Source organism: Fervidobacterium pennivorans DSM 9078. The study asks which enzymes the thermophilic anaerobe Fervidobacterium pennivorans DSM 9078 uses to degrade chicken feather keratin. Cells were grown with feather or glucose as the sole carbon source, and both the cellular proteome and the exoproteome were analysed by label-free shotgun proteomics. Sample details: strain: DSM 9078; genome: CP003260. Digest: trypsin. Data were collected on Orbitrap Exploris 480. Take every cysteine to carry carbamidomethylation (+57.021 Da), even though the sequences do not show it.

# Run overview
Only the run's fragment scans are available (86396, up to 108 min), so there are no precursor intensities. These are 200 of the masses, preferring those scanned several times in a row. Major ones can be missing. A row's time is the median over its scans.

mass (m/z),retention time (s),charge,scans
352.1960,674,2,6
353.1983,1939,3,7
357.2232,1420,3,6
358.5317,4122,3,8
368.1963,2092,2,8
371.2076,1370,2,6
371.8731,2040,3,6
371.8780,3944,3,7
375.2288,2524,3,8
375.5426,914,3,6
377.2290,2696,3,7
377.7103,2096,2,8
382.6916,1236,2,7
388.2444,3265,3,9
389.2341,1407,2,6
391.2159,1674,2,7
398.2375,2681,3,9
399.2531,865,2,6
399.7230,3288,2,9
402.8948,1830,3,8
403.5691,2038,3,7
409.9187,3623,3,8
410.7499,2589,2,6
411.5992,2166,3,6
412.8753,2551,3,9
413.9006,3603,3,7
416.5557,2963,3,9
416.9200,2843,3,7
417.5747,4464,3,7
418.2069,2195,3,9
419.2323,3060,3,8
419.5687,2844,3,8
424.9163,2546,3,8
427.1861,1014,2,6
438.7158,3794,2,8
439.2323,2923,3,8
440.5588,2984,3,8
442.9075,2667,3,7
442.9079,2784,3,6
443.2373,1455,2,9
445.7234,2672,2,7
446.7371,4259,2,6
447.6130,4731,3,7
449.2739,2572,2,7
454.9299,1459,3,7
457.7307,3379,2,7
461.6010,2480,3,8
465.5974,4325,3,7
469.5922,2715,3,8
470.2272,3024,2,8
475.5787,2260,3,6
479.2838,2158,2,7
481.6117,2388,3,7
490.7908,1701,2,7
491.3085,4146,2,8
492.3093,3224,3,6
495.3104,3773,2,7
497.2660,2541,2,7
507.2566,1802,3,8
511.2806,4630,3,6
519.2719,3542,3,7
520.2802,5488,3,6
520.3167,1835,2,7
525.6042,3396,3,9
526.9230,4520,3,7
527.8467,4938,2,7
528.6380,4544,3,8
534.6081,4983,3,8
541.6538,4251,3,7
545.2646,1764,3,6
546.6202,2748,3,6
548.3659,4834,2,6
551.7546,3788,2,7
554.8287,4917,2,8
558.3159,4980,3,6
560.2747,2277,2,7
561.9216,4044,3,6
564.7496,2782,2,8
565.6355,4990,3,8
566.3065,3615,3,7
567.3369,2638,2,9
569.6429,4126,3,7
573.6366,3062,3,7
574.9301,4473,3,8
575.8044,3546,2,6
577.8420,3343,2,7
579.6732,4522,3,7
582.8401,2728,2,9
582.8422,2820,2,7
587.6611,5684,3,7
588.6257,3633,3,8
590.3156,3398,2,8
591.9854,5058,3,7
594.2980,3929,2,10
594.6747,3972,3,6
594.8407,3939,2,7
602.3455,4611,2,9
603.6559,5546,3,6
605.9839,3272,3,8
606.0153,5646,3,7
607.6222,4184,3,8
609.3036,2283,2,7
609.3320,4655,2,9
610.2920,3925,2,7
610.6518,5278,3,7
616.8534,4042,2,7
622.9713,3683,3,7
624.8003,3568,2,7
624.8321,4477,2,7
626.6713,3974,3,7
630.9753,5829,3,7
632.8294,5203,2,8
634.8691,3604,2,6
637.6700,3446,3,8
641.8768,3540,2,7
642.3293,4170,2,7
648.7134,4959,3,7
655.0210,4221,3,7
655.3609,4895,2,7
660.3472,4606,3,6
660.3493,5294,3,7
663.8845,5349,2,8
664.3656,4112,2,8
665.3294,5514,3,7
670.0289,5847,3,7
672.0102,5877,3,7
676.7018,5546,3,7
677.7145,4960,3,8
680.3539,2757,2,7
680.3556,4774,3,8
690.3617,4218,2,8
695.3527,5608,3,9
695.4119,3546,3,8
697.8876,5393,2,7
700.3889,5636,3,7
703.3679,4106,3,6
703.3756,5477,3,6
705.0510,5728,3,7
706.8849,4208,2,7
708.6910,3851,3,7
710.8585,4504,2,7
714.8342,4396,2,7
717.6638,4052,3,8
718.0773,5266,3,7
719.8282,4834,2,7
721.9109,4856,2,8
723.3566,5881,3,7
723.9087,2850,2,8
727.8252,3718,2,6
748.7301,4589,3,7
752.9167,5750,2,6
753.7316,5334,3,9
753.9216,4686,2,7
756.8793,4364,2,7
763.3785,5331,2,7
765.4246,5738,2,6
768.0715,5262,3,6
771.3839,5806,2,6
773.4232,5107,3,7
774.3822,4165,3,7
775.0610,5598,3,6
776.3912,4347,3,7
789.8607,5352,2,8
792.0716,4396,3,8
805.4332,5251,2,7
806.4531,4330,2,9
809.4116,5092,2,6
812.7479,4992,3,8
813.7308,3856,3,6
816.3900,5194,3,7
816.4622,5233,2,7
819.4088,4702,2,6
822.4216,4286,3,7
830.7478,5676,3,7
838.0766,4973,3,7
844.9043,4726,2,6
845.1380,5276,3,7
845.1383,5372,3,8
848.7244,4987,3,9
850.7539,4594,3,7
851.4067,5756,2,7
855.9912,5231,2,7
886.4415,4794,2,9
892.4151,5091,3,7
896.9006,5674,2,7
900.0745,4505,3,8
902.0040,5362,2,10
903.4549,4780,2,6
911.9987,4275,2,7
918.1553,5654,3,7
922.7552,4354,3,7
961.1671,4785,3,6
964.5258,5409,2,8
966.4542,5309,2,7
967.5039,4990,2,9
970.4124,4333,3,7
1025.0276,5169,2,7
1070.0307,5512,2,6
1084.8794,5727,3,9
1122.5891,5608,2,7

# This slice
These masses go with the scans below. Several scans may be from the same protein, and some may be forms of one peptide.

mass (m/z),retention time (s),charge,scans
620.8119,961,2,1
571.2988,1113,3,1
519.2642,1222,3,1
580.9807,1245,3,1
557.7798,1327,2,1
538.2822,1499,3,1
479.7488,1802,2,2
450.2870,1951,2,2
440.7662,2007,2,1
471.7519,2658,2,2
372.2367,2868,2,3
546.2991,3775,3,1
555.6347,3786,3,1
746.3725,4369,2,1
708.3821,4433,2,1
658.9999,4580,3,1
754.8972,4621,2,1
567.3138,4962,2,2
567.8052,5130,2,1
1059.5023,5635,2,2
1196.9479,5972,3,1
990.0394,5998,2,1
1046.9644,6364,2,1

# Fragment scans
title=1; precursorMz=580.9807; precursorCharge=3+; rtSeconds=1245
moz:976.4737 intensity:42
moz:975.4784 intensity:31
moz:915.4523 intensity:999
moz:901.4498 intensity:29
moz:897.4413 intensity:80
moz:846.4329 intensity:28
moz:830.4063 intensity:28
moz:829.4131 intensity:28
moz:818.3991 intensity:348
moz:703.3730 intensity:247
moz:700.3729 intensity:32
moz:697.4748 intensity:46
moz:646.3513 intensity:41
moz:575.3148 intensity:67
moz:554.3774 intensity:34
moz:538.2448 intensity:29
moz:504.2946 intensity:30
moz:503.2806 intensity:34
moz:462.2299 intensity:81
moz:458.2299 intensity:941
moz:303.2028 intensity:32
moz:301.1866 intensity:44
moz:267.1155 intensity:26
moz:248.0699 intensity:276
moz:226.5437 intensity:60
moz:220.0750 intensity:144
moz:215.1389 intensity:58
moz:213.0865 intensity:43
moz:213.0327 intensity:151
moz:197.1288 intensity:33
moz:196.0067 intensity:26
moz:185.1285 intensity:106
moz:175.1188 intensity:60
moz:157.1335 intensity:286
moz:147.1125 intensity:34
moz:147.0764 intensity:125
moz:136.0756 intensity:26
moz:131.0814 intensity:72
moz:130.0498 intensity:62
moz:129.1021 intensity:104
Proposed sequence: EIVDNYPHKIEQKK 55%
Source protein: Phenylalanine--tRNA ligase beta subunit (pheT, H9UCZ5), if the peptide is right
What each peak is: 147.11: y1+ | 504.29: y8++ | 700.37: y11++ | 129.10: y1-H2O+ | 215.14: a2+ | 575.31: parent-NH3+++ | 136.08: immonium Y

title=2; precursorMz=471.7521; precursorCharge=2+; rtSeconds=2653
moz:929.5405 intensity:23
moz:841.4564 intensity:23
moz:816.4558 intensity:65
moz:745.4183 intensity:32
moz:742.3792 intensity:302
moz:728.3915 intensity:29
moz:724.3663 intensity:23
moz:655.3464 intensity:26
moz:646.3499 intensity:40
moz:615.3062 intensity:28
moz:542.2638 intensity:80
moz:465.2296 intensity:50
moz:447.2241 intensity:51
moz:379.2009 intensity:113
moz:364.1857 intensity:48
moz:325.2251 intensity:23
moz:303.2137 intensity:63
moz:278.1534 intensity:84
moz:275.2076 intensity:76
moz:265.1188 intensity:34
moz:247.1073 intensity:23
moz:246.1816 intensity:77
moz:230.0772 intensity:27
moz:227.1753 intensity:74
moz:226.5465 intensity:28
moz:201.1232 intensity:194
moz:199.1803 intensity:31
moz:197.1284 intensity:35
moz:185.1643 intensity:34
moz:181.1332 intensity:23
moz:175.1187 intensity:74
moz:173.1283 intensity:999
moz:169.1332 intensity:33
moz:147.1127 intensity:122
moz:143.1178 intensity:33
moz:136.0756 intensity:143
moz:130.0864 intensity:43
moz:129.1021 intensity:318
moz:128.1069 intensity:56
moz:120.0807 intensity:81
Proposed sequence: TVSLYTMK 99%
Source protein: Phenylalanine--tRNA ligase beta subunit (pheT, H9UCZ5)
What each peak is: 147.11: y1+ | 278.15: y2+ | 379.20: y3+ | 542.26: y4+ | 655.35: y5+ | 742.38: y6+ | 841.46: y7+ | 201.12: b2+ | 129.10: y1-H2O+ | 130.09: y1-NH3+ | 724.37: y6-H2O+ | 173.13: a2+ | 247.11: YT-H2O internal | 265.12: YT internal | 364.19: SLY internal | 136.08: immonium Y

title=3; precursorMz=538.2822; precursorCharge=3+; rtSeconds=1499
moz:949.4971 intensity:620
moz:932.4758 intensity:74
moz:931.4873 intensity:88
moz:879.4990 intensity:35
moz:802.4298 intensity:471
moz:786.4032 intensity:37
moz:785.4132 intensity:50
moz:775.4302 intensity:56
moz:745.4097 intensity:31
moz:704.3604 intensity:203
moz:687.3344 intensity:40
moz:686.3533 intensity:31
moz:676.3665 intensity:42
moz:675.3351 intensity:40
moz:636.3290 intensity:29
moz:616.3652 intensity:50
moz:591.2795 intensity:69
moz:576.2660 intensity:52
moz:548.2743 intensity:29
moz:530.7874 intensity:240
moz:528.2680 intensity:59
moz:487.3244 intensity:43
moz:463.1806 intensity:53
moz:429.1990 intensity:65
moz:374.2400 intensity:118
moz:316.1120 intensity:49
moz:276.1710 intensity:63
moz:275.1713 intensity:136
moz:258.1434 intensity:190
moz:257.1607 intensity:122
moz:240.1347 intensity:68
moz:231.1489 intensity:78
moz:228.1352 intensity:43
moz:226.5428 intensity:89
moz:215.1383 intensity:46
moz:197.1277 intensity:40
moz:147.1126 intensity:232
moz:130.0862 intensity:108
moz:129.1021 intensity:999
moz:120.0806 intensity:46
Proposed sequence: EIVDNYPHKIEQK 90%
Source protein: Phenylalanine--tRNA ligase beta subunit (pheT, H9UCZ5)
What each peak is: 147.11: y1+ | 275.17: y2+ | 879.50: y7+ | 636.33: y10++ | 129.10: y1-H2O+ | 130.09: y1-NH3+ | 257.16: y2-H2O+ | 258.14: y2-NH3+ | 215.14: a2+

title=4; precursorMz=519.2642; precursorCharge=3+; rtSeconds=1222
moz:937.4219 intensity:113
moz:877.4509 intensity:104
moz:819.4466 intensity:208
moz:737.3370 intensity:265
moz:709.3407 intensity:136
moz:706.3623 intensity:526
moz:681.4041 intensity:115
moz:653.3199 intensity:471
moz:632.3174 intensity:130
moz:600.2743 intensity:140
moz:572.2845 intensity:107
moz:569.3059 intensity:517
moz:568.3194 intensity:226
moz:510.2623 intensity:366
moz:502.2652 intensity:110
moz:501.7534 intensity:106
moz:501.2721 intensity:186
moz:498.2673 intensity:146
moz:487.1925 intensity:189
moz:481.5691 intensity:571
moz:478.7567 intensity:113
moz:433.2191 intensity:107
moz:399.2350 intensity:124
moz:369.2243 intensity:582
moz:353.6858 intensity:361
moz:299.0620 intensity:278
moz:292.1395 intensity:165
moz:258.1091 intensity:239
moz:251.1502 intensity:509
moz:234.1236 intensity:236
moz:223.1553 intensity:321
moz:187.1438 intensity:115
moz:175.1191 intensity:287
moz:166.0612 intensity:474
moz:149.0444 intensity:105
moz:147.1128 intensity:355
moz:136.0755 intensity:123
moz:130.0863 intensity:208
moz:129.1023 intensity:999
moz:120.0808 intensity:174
Proposed sequence: IHGYEHLHAEPPR 99%
Source protein: Phenylalanine--tRNA ligase beta subunit (pheT, H9UCZ5)
What each peak is: 175.12: y1+ | 369.22: y3+ | 498.27: y4+ | 569.31: y5+ | 706.36: y6+ | 353.69: y6++ | 819.45: y7+ | 478.76: y8++ | 653.32: y11++ | 481.57: y12+++ | 251.15: b2+ | 600.27: b5+ | 737.34: b6+ | 223.16: a2+ | 572.28: a5+ | 709.34: a6+ | 487.19: HGYE internal | 136.08: immonium Y

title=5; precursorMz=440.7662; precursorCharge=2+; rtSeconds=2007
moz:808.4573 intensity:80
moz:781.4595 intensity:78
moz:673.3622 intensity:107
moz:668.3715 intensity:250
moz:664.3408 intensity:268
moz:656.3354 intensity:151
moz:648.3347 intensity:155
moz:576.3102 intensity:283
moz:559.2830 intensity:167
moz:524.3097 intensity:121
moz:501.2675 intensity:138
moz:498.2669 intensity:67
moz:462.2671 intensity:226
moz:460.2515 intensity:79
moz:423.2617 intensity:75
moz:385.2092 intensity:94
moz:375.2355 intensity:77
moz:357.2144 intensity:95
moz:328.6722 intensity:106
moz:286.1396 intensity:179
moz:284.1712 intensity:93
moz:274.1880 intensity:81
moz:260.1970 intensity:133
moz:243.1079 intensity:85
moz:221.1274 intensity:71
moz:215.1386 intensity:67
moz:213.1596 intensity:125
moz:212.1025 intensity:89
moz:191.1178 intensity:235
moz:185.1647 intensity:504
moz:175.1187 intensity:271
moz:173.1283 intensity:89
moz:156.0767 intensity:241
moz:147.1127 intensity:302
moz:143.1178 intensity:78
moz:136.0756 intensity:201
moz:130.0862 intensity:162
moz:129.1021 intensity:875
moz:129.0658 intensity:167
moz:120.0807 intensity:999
Proposed sequence: VLGIDVKH 80%
Source protein: Phenylalanine--tRNA ligase beta subunit (pheT, H9UCZ5), if the peptide is right
What each peak is: 156.08: y1+ | 284.17: y2+ | 498.27: y4+ | 668.37: y6+ | 781.46: y7+ | 213.16: b2+ | 185.16: a2+

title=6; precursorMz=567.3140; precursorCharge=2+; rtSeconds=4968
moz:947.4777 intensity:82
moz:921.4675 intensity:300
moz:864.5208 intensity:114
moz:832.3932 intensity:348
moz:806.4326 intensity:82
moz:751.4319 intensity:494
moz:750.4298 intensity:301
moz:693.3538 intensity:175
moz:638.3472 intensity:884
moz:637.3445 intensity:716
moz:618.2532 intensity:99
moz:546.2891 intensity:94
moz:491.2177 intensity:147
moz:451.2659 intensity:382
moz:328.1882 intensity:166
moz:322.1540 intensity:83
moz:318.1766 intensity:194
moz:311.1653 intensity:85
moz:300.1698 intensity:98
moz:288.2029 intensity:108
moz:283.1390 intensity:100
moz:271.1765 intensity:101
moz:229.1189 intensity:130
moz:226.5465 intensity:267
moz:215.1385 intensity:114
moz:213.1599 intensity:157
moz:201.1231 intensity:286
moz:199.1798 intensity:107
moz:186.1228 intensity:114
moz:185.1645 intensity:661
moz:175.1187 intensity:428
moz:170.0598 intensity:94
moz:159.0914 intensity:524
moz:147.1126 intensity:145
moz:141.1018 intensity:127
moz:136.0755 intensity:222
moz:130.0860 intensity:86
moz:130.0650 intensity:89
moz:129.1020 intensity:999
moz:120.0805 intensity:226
Proposed sequence: VIDIFDINGK 99%
Source protein: Phenylalanine--tRNA ligase beta subunit (pheT, H9UCZ5)
What each peak is: 147.11: y1+ | 318.18: y3+ | 546.29: y5+ | 693.35: y6+ | 806.43: y7+ | 921.47: y8+ | 213.16: b2+ | 328.19: b3+ | 129.10: y1-H2O+ | 130.09: y1-NH3+ | 186.12: y2-H2O+ | 185.16: a2+ | 120.08: immonium F

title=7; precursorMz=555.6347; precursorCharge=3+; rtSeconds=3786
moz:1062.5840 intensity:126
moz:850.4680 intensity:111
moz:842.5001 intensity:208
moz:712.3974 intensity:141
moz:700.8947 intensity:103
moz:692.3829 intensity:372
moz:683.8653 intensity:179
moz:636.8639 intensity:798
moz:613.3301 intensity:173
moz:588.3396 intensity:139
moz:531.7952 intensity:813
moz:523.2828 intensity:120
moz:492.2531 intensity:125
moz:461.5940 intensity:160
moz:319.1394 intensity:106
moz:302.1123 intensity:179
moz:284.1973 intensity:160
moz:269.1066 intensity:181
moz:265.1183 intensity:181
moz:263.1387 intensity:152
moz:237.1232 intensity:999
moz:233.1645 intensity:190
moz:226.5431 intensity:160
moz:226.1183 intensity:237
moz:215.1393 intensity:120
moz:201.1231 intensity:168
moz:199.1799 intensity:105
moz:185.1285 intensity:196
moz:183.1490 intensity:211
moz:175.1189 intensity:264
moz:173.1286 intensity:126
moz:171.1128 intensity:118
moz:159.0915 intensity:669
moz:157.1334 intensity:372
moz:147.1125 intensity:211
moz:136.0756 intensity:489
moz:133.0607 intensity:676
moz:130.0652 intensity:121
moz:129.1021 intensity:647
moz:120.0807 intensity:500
Proposed sequence: TYQPLPQFPYVRR 90%
Source protein: Phenylalanine--tRNA ligase beta subunit (pheT, H9UCZ5)
What each peak is: 175.12: y1+ | 1062.58: y8+ | 531.80: y8++ | 588.34: y9++ | 636.86: y10++ | 700.89: y11++ | 265.12: b2+ | 523.28: y8-NH3++ | 692.38: y11-NH3++ | 237.12: a2+ | 226.12: QP internal | 263.14: YV internal | 120.08: immonium F | 136.08: immonium Y

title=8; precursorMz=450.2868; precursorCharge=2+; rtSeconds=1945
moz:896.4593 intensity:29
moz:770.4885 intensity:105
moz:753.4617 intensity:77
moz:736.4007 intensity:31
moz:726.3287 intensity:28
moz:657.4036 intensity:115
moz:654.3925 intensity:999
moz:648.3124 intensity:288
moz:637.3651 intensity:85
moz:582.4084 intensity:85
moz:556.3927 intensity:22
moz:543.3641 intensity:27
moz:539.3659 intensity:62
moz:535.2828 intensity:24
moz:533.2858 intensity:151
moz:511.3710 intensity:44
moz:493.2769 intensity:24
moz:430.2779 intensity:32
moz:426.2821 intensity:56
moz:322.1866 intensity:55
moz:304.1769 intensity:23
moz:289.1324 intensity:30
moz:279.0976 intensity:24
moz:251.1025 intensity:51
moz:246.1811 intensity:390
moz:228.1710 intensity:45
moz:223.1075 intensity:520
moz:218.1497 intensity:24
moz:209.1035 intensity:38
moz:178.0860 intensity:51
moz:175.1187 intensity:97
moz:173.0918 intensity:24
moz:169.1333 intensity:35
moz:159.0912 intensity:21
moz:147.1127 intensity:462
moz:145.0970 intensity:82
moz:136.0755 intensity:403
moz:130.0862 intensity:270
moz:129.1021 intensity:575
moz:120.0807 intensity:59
Proposed sequence: RVLGIDVK 99%
Source protein: Phenylalanine--tRNA ligase beta subunit (pheT, H9UCZ5)
What each peak is: 147.11: y1+ | 246.18: y2+ | 426.28: b4+ | 539.37: b5+ | 654.39: b6+ | 753.46: b7+ | 129.10: y1-H2O+ | 130.09: y1-NH3+ | 228.17: y2-H2O+ | 637.37: b6-NH3+ | 511.37: a5+
Another precursor seems to contribute: KLNLALAR (2+), giving 175.12: y1+ | 430.28: y4+ | 543.36: y5+ | 657.40: y6+ | 770.49: y7+

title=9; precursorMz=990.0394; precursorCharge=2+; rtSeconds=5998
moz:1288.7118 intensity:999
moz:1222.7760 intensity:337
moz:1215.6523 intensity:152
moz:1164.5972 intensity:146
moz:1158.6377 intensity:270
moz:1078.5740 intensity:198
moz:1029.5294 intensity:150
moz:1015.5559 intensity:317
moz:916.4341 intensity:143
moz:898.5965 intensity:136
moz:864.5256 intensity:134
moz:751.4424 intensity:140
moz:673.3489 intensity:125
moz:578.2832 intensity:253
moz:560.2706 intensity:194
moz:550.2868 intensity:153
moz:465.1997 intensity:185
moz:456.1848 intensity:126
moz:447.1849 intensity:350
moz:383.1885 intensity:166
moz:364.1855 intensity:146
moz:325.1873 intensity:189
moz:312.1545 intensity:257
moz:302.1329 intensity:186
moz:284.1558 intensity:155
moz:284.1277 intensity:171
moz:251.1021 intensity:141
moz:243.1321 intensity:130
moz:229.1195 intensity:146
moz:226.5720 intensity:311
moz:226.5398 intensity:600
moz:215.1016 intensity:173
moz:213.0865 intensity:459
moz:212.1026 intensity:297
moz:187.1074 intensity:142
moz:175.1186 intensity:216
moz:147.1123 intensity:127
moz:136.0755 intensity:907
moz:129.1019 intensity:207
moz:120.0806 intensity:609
Proposed sequence: DVSYLIPIGYEIENLLK 90%
Source protein: Phenylalanine--tRNA ligase beta subunit (pheT, H9UCZ5)
What each peak is: 147.11: y1+ | 1078.57: y9+ | 1288.71: y11+ | 215.10: b2+ | 302.13: b3+ | 465.20: b4+ | 578.28: b5+ | 129.10: y1-H2O+ | 447.18: b4-H2O+ | 560.27: b5-H2O+ | 673.35: b6-H2O+ | 187.11: a2+ | 550.29: a5+ | 364.19: SYL internal | 136.08: immonium Y

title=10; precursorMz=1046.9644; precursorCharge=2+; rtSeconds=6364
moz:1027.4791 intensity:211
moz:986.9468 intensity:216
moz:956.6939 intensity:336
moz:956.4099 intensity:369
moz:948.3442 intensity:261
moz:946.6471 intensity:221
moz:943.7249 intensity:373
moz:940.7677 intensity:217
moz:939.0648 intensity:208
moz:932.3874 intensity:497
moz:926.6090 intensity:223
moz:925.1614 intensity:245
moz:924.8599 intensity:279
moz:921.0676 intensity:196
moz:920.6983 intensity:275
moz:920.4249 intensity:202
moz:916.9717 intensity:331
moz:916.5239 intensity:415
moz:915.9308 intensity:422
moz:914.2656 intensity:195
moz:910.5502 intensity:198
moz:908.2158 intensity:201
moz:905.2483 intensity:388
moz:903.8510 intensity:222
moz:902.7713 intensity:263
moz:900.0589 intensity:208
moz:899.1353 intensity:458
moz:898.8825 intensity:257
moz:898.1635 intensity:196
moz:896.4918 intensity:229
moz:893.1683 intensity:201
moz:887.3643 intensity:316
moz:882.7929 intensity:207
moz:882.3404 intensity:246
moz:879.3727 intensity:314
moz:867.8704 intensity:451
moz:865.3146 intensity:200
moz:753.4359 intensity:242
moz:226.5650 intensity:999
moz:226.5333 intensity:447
Proposed sequence: no peptide assigned

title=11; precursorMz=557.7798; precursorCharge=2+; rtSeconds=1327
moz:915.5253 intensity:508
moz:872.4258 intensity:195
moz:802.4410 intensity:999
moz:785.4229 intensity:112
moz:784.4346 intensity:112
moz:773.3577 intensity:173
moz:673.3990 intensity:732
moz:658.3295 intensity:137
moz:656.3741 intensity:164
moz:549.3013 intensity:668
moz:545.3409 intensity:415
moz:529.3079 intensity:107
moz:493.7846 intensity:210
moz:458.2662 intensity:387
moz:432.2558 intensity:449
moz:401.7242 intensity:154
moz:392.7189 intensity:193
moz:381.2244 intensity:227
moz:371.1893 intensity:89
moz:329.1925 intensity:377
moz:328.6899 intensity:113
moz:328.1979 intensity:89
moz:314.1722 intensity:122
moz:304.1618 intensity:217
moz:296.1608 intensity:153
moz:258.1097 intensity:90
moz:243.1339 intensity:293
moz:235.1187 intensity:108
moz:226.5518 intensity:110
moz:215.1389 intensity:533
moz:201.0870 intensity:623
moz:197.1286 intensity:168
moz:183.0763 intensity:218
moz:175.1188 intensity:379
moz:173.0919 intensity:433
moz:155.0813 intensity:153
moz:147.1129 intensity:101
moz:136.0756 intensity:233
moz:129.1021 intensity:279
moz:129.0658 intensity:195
Proposed sequence: EIVDNYPHK 99%
Source protein: Phenylalanine--tRNA ligase beta subunit (pheT, H9UCZ5)
What each peak is: 147.11: y1+ | 381.22: y3+ | 658.33: y5+ | 773.36: y6+ | 872.43: y7+ | 243.13: b2+ | 129.10: y1-H2O+ | 215.14: a2+ | 136.08: immonium Y
Another precursor seems to contribute: EALEQIKER (2+), giving 175.12: y1+ | 201.09: b2+ | 304.16: y2+ | 314.17: b3+ | 432.26: y3+ | 545.34: y4+ | 673.40: y5+ | 802.44: y6+ | 915.53: y7+

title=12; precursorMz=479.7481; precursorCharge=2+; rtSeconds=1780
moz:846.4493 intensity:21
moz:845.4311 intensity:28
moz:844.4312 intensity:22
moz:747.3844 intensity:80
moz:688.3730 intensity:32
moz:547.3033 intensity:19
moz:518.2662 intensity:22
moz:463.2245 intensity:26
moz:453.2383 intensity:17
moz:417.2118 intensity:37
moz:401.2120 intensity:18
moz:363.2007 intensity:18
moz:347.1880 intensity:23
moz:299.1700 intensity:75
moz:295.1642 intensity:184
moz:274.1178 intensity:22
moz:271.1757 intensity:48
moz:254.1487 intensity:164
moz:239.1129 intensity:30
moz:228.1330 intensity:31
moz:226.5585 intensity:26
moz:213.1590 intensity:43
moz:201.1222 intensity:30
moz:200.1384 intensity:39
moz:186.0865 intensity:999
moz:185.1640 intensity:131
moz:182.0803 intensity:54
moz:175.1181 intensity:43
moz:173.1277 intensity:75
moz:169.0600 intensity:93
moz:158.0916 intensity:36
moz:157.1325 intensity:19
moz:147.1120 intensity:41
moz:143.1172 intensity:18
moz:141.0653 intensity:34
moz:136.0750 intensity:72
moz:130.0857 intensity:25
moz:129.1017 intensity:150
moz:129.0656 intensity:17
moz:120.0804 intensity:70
Proposed sequence: TVSLYTM(ox)K 90%
Source protein: Phenylalanine--tRNA ligase beta subunit (pheT, H9UCZ5)
What each peak is: 147.11: y1+ | 201.12: b2+ | 129.10: y1-H2O+ | 130.09: y1-NH3+ | 173.13: a2+ | 136.08: immonium Y

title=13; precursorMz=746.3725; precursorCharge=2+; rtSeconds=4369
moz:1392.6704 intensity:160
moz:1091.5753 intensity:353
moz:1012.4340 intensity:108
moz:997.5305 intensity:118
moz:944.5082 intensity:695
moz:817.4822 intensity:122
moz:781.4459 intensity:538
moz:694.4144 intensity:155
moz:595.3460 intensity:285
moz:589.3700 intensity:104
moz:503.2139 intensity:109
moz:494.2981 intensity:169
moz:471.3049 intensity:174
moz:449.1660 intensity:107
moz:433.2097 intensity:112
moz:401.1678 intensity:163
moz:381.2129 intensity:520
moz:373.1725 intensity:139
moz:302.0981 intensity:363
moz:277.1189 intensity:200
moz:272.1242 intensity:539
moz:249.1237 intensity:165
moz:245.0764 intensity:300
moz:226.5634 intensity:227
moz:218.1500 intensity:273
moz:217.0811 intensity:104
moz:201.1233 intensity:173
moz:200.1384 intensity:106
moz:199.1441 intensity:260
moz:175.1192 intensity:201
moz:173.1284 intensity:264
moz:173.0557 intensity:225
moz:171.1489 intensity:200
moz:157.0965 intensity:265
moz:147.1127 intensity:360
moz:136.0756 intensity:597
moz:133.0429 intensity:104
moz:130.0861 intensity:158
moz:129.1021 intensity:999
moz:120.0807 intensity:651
Proposed sequence: VGDEFYSVTIYAK 99%
Source protein: Phenylalanine--tRNA ligase beta subunit (pheT, H9UCZ5)
What each peak is: 147.11: y1+ | 218.15: y2+ | 381.21: y3+ | 494.30: y4+ | 595.35: y5+ | 694.41: y6+ | 781.45: y7+ | 944.51: y8+ | 1091.58: y9+ | 1392.67: y12+ | 157.10: b2+ | 272.12: b3+ | 401.17: b4+ | 130.09: y1-NH3+ | 200.14: y2-H2O+ | 201.12: y2-NH3+ | 129.10: a2+ | 373.17: a4+ | 173.06: GD internal | 217.08: DE-CO internal | 245.08: DE internal | 249.12: EF-CO internal | 277.12: EF internal | 302.10: GDE internal | 449.17: GDEF internal | 120.08: immonium F | 136.08: immonium Y

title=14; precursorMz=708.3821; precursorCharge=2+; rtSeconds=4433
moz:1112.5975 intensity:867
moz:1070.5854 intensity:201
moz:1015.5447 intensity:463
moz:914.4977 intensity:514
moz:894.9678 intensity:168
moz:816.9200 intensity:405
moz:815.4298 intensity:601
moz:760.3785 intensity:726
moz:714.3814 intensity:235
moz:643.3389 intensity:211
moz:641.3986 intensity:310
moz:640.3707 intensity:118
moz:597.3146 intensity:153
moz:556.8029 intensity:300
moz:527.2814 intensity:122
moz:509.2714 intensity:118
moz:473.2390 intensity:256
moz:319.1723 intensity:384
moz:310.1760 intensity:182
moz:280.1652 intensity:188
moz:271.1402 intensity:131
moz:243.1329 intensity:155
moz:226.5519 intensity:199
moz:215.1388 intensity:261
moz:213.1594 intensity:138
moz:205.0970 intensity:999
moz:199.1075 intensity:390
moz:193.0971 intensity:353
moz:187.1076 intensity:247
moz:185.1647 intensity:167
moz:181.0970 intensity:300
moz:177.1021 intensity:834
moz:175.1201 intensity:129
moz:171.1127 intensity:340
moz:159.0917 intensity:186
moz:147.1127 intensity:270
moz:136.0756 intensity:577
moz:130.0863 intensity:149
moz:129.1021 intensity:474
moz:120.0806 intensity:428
Proposed sequence: GFVPTVTAGIYYK 99%
Source protein: Phenylalanine--tRNA ligase beta subunit (pheT, H9UCZ5)
What each peak is: 147.11: y1+ | 310.18: y2+ | 473.24: y3+ | 643.34: y5+ | 714.38: y6+ | 815.43: y7+ | 914.50: y8+ | 1015.54: y9+ | 1112.60: y10+ | 556.80: y10++ | 205.10: b2+ | 129.10: y1-H2O+ | 130.09: y1-NH3+ | 177.10: a2+ | 171.11: GI internal | 181.10: PT-H2O internal | 199.11: PT internal | 527.28: PTVTAG internal | 120.08: immonium F | 136.08: immonium Y

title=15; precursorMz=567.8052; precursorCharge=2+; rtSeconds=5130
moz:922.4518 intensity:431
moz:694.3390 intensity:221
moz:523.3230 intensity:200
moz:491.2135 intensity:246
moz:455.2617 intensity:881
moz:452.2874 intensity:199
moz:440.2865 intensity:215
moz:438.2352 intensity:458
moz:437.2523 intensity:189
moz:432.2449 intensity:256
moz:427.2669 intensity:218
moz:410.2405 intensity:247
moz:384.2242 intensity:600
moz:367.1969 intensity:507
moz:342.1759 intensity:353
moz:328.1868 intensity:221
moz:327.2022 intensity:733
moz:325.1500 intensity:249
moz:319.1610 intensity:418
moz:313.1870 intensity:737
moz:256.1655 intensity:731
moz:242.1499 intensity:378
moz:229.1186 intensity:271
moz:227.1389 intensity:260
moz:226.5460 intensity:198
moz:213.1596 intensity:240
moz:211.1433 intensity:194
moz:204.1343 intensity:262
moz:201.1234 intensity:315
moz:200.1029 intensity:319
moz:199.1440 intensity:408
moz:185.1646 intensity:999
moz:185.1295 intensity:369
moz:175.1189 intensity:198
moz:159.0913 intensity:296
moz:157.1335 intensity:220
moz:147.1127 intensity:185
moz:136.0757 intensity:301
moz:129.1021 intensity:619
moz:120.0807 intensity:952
Against scan 6, the neutral mass is about 0.98 Da heavier. The peaks in common include scan 6's b2+, b3+ and y1+. Shifted by that mass: scan 6's y3+ to 319.16, y6+ to 694.34, y8+ to 922.45.
Proposed sequence: VIDIFDIN(deam)GK 99%
Source protein: Phenylalanine--tRNA ligase beta subunit (pheT, H9UCZ5)
What each peak is: 147.11: y1+ | 204.13: y2+ | 319.16: y3+ | 432.24: y4+ | 694.34: y6+ | 922.45: y8+ | 213.16: b2+ | 328.19: b3+ | 129.10: y1-H2O+ | 185.16: a2+ | 491.21: DIFD internal | 120.08: immonium F

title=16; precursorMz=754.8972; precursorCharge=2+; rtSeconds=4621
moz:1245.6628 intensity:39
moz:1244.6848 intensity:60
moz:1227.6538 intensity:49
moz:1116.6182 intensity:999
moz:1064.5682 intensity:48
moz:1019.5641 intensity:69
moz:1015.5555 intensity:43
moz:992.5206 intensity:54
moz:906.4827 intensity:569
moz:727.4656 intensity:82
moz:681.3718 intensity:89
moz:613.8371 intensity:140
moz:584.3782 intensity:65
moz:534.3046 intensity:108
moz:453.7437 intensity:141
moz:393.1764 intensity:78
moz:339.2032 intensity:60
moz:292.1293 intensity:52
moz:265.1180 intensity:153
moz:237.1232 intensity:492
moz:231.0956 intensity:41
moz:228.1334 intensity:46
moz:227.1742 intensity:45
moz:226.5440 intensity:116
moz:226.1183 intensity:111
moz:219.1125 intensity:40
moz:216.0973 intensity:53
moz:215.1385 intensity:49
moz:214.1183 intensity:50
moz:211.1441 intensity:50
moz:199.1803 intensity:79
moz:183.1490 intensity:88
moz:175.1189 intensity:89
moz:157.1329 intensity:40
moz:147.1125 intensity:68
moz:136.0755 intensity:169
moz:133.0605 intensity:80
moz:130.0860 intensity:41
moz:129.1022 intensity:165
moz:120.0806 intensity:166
Relative to scan 7, this peptide measures about 156.10 Da lighter. Shared peaks include scan 7's b2+ and y1+. Moved by the same mass, divided by the ion's charge: scan 7's y8+ to 906.48 (y7+ here), y8++ to 453.74 (y7++ here).
Proposed sequence: TYQPLPQFPYVR 99%
Source protein: Phenylalanine--tRNA ligase beta subunit (pheT, H9UCZ5)
What each peak is: 175.12: y1+ | 534.30: y4+ | 681.37: y5+ | 906.48: y7+ | 453.74: y7++ | 1019.56: y8+ | 1116.62: y9+ | 1244.68: y10+ | 265.12: b2+ | 393.18: b3+ | 1227.65: y10-NH3+ | 237.12: a2+ | 183.15: PL-CO internal | 211.14: PL internal | 226.12: QP internal | 292.13: YQ internal | 339.20: QPL internal | 120.08: immonium F | 136.08: immonium Y

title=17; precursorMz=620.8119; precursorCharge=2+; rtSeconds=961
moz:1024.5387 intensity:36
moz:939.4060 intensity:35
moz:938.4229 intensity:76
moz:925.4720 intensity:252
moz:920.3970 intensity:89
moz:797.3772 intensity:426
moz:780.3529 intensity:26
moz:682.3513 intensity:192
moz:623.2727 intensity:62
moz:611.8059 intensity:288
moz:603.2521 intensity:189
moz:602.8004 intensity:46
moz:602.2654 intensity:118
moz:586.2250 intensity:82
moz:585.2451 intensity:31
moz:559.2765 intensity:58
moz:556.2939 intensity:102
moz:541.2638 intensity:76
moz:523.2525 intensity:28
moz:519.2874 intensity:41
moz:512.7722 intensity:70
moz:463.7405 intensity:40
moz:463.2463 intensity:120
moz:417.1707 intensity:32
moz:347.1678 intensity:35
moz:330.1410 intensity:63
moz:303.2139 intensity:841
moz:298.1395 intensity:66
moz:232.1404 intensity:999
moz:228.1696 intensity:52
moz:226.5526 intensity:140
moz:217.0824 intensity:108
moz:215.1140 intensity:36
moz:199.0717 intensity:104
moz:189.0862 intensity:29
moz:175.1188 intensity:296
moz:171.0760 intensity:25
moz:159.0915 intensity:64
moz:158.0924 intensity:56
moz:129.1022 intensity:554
Proposed sequence: ESVKDYTDKR 99%
Source protein: Phenylalanine--tRNA ligase beta subunit (pheT, H9UCZ5)
What each peak is: 175.12: y1+ | 303.21: y2+ | 519.29: y4+ | 682.35: y5+ | 797.38: y6+ | 925.47: y7+ | 463.25: y7++ | 1024.54: y8+ | 512.77: y8++ | 556.29: y9++ | 217.08: b2+ | 559.28: b5+ | 938.42: b8+ | 158.09: y1-NH3+ | 780.35: y6-NH3+ | 199.07: b2-H2O+ | 298.14: b3-H2O+ | 541.26: b5-H2O+ | 920.40: b8-H2O+ | 189.09: a2+ | 611.81: parent-H2O++ | 228.17: VK internal

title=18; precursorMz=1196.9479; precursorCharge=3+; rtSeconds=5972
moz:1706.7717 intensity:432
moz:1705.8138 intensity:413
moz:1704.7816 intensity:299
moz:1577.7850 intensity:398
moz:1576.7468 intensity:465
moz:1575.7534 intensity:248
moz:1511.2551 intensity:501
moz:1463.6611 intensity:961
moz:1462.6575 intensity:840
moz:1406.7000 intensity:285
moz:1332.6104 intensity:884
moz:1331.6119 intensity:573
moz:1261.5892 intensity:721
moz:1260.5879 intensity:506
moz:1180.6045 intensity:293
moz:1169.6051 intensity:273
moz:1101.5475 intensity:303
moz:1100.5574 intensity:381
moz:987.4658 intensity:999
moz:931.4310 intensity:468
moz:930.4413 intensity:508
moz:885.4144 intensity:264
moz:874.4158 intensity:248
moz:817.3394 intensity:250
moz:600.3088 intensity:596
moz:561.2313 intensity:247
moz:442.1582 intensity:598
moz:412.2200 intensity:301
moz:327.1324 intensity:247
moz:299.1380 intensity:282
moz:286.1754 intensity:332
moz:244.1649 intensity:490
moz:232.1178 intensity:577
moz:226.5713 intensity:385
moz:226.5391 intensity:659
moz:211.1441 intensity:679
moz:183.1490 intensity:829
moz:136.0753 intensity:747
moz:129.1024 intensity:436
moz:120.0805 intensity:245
Proposed sequence: GVPISNPIISDFDTMRPSLLYGLLDSLSYNYK 40%
Source protein: Phenylalanine--tRNA ligase beta subunit (pheT, H9UCZ5), if the peptide is right
What each peak is: 874.42: y7+ | 1511.26: y26++ | 129.10: a2+ | 120.08: immonium F | 136.08: immonium Y
Another precursor seems to contribute: YYDFVEIMACLGGCIGGGGQPK (2+), giving 244.16: y2+ | 327.13: b2+ | 442.16: b3+ | 600.31: y7+ | 817.34: b6+ | 930.44: y10+ | 987.47: y11+ | 1100.56: y12+ | 1260.59: y13+ | 1331.61: y14+ | 1462.66: y15+ | 1575.75: y16+ | 1704.78: y17+

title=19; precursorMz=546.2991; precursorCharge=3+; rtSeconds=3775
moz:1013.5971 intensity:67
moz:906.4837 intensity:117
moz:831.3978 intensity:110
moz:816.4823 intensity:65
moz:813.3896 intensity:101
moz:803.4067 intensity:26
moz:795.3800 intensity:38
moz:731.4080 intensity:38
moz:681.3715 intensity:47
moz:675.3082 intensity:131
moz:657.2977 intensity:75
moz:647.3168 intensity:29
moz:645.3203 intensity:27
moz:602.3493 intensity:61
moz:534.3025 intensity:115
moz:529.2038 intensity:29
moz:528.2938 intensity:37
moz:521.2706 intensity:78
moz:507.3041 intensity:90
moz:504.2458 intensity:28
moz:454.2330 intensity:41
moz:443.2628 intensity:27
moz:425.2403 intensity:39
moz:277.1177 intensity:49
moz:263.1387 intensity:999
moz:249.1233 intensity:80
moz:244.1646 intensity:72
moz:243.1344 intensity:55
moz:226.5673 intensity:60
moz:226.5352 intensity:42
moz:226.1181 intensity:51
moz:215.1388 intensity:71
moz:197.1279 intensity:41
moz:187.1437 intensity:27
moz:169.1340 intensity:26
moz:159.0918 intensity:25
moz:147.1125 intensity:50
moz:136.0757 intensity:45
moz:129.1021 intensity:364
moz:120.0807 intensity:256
Compared with scan 16, the neutral mass is about 128.10 Da heavier. Recurring here: scan 16's y4+, y5+ and y7+. Shifted by that mass: that scan's b3+ to 521.27 (b4+ here).
Proposed sequence: KTYQPLPQFPYVR 90%
Source protein: Phenylalanine--tRNA ligase beta subunit (pheT, H9UCZ5)
What each peak is: 534.30: y4+ | 681.37: y5+ | 906.48: y7+ | 521.27: b4+ | 731.41: b6+ | 504.25: b4-NH3+ | 120.08: immonium F | 136.08: immonium Y

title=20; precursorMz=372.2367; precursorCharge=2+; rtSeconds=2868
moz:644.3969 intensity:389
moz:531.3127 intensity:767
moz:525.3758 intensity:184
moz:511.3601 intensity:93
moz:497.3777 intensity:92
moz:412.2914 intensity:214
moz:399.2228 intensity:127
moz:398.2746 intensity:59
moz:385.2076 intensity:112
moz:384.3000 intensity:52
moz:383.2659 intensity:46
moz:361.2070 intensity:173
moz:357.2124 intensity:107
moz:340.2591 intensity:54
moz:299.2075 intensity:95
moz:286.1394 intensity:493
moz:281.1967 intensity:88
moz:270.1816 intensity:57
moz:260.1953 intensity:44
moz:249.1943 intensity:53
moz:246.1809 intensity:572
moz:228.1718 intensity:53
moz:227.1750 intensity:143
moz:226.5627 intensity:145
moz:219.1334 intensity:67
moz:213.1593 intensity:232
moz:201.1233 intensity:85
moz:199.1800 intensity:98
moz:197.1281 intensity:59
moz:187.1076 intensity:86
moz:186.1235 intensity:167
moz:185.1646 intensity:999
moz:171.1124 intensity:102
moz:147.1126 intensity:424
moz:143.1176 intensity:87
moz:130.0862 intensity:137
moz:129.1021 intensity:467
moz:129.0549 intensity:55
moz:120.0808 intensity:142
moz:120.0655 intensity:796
Compared with scan 8, this peptide measures about 156.10 Da lighter. Shared peaks include that scan's y1+ and y2+. Moved by the same mass: scan 8's b4+ to 270.18 (b3+ here), b5+ to 383.27 (b4+ here).
Proposed sequence: VLGIDVK 99%
Source protein: Phenylalanine--tRNA ligase beta subunit (pheT, H9UCZ5)
What each peak is: 147.11: y1+ | 246.18: y2+ | 361.21: y3+ | 531.31: y5+ | 644.40: y6+ | 213.16: b2+ | 270.18: b3+ | 383.27: b4+ | 129.10: y1-H2O+ | 130.09: y1-NH3+ | 228.17: y2-H2O+ | 185.16: a2+ | 143.12: LG-CO internal | 171.11: LG internal | 286.14: GID internal | 385.21: GIDV internal | 399.22: LGID internal

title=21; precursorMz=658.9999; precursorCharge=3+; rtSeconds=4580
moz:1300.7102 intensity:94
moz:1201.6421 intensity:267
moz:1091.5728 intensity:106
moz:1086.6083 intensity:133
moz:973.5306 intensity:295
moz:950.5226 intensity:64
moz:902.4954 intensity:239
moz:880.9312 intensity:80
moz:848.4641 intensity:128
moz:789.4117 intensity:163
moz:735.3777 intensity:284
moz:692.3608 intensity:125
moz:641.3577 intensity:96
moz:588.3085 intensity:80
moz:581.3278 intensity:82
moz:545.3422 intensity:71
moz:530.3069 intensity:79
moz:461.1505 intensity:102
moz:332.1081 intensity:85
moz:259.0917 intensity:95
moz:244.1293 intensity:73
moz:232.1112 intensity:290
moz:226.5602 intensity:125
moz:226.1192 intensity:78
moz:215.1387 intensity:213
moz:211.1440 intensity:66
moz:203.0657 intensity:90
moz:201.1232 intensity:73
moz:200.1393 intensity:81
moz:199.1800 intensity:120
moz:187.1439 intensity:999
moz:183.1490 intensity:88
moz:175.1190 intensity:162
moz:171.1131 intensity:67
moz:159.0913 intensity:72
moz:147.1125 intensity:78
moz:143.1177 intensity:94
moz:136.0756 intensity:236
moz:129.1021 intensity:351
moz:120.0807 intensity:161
Proposed sequence: TLSDEEVDLALEDIKER 75% / TLSDEEVDLAIEDIKER 25%
Source protein: Phenylalanine--tRNA ligase beta subunit (pheT, H9UCZ5)
What each peak is, assuming the first: 175.12: y1+ | 545.34: y4+ | 789.41: y6+ | 902.50: y7+ | 973.53: y8+ | 1086.61: y9+ | 1201.64: y10+ | 1300.71: y11+ | 880.93: y15++ | 215.14: b2+ | 187.14: a2+ | 201.12: LS internal | 203.07: SD internal | 259.09: EE internal | 332.11: SDE internal | 461.15: SDEE internal

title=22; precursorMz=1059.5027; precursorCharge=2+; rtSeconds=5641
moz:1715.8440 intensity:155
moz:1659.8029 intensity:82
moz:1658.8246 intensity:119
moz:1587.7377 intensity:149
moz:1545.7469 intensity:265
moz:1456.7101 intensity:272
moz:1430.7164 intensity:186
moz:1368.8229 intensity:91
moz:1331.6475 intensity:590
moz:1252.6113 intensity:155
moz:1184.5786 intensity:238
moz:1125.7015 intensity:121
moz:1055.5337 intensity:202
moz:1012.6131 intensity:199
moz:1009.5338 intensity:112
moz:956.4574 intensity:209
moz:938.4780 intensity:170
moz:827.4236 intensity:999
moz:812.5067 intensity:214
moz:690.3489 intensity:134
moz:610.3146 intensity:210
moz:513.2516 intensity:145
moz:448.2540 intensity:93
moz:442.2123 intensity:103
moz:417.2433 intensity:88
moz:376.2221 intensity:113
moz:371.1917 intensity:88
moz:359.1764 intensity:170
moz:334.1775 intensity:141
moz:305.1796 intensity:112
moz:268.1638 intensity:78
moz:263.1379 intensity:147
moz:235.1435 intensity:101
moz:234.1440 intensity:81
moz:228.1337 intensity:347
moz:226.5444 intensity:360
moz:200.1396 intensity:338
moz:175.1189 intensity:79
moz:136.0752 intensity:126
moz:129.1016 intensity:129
Proposed sequence: NLMTAMGFNEANTLSFAASK 99%
Source protein: Phenylalanine--tRNA ligase beta subunit (pheT, H9UCZ5)
What each peak is: 234.14: y2+ | 305.18: y3+ | 376.22: y4+ | 610.31: y6+ | 938.48: y9+ | 1009.53: y10+ | 1252.61: y12+ | 1456.71: y14+ | 1587.74: y15+ | 228.13: b2+ | 359.18: b3+ | 129.10: y1-H2O+ | 442.21: b4-H2O+ | 513.25: b5-H2O+ | 200.14: a2+

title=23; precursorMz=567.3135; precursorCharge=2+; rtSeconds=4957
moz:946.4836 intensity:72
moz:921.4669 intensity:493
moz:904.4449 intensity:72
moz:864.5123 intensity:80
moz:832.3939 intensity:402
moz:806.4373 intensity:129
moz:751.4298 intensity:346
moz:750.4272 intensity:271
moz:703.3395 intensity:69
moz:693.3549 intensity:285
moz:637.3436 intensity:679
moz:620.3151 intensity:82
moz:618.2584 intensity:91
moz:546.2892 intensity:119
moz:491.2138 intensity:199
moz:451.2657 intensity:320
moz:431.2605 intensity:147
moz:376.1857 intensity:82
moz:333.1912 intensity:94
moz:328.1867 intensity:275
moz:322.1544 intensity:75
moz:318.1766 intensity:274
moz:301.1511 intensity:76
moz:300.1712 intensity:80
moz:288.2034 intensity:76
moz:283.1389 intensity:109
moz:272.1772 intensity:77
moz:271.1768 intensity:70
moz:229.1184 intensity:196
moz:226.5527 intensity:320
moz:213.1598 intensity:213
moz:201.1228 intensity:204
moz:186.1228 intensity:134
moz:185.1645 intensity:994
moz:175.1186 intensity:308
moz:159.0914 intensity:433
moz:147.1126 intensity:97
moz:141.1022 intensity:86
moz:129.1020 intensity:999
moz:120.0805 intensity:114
The same precursor as scan 6 and at about the same time. Recurring here: scan 6's b2+, b3+, y1+, y3+, y5+, y6+, y7+ and y8+.
Proposed sequence: VIDIFDINGK 99%
Source protein: Phenylalanine--tRNA ligase beta subunit (pheT, H9UCZ5)
What each peak is: 147.11: y1+ | 318.18: y3+ | 431.26: y4+ | 546.29: y5+ | 693.35: y6+ | 806.44: y7+ | 921.47: y8+ | 213.16: b2+ | 328.19: b3+ | 129.10: y1-H2O+ | 186.12: y2-H2O+ | 301.15: y3-NH3+ | 904.44: y8-NH3+ | 185.16: a2+ | 376.19: DIF internal | 491.21: DIFD internal | 120.08: immonium F

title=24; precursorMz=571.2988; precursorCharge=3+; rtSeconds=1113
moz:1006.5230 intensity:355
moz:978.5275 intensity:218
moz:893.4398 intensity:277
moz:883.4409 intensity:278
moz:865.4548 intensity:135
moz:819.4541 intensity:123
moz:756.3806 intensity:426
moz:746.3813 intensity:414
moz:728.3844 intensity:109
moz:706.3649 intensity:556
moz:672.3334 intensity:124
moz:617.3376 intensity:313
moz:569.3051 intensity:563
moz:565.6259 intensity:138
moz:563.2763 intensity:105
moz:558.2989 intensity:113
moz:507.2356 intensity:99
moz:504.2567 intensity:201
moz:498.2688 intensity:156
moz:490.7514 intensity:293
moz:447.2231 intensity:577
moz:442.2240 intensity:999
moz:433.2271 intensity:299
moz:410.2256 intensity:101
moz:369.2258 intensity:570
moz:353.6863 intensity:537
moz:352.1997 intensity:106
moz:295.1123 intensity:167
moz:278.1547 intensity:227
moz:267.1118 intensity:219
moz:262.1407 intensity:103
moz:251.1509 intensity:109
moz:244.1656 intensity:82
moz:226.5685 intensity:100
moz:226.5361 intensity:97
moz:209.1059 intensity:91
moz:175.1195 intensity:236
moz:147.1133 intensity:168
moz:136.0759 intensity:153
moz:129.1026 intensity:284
Against scan 4, this peptide measures about 156.10 Da heavier. Shared peaks include that scan's y1+, y3+, y4+, y5+, y6+, y6++ and y7+. Moved by the same mass: scan 4's b5+ to 756.38 (b6+ here), b6+ to 893.44 (b7+ here).
Proposed sequence: RIHGYEHLHAEPPR 99%
Source protein: Phenylalanine--tRNA ligase beta subunit (pheT, H9UCZ5)
What each peak is: 175.12: y1+ | 369.23: y3+ | 498.27: y4+ | 569.31: y5+ | 706.36: y6+ | 353.69: y6++ | 819.45: y7+ | 410.23: y7++ | 756.38: b6+ | 893.44: b7+ | 447.22: b7++ | 1006.52: b8+ | 672.33: b11++ | 352.20: y3-NH3+ | 728.38: a6+ | 978.53: a8+ | 565.63: parent-NH3+++ | 209.11: HA internal | 251.15: IH internal | 267.11: EH internal | 136.08: immonium Y

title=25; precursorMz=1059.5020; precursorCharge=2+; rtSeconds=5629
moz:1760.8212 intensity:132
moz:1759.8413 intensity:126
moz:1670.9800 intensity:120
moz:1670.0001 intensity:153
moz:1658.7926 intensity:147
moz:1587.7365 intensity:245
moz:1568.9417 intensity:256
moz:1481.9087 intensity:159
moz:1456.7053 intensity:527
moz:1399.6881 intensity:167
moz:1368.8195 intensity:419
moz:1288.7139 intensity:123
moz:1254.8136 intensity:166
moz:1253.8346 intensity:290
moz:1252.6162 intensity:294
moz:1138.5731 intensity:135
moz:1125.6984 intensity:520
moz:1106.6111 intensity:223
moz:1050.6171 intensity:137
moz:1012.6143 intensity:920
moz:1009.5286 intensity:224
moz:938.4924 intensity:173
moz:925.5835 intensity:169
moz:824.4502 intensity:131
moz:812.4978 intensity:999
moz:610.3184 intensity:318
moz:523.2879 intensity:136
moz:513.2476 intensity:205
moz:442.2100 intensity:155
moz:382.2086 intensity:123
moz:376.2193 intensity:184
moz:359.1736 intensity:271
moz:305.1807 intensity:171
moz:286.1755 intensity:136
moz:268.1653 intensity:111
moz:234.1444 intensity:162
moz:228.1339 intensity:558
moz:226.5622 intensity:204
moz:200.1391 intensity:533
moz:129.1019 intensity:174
Same precursor as scan 22 and at about the same time. Shared peaks include scan 22's y3+, y4+, y6+, y9+, y10+, y12+, y14+ and y15+.
Proposed sequence: NLMTAMGFNEANTLSFAASK 99%
Source protein: Phenylalanine--tRNA ligase beta subunit (pheT, H9UCZ5)
What each peak is: 234.14: y2+ | 305.18: y3+ | 376.22: y4+ | 523.29: y5+ | 610.32: y6+ | 824.45: y8+ | 938.49: y9+ | 1009.53: y10+ | 1138.57: y11+ | 1252.62: y12+ | 1399.69: y13+ | 1456.71: y14+ | 1587.74: y15+ | 1658.79: y16+ | 1759.84: y17+ | 228.13: b2+ | 359.17: b3+ | 129.10: y1-H2O+ | 442.21: b4-H2O+ | 513.25: b5-H2O+ | 200.14: a2+

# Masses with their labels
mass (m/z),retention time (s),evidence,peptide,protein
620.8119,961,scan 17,ESVKDYTDKR,pheT
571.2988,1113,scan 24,RIHGYEHLHAEPPR,pheT
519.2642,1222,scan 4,IHGYEHLHAEPPR,pheT
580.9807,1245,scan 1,EIVDNYPHKIEQKK (uncertain),"pheT, if the peptide is right"
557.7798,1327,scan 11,EIVDNYPHK,pheT
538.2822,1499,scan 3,EIVDNYPHKIEQK,pheT
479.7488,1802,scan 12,TVSLYTM(ox)K,pheT
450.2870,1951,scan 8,RVLGIDVK,pheT
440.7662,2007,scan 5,VLGIDVKH (uncertain),"pheT, if the peptide is right"
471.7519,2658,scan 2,TVSLYTMK,pheT
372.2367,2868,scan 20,VLGIDVK,pheT
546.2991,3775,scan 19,KTYQPLPQFPYVR,pheT
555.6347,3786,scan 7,TYQPLPQFPYVRR,pheT
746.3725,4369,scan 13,VGDEFYSVTIYAK,pheT
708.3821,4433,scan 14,GFVPTVTAGIYYK,pheT
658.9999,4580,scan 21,TLSDEEVDLALEDIKER (I or L uncertain),pheT
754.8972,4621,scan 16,TYQPLPQFPYVR,pheT
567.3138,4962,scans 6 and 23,VIDIFDINGK,pheT
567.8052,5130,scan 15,VIDIFDIN(deam)GK,pheT
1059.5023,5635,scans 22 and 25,NLMTAMGFNEANTLSFAASK,pheT
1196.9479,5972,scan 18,GVPISNPIISDFDTMRPSLLYGLLDSLSYNYK (only a guess),"pheT, if the peptide is right"
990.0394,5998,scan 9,DVSYLIPIGYEIENLLK,pheT
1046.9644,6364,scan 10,not assigned,-

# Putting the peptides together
- Scans 2, 3, 4, 6, 7, 8, 9, 11, 12, 13, 14, 15, 16, 17, 19, 20, 21, 22, 23, 24 and 25: 17 peptides of Phenylalanine--tRNA ligase beta subunit (pheT, H9UCZ5). These scans cover residues 386-398, 409-416, 460-473, 493-522, 590-607, 630-642, 684-714, 734-746 and 753-769 of its 780 residues. Scans 1, 5 and 18 may belong here too.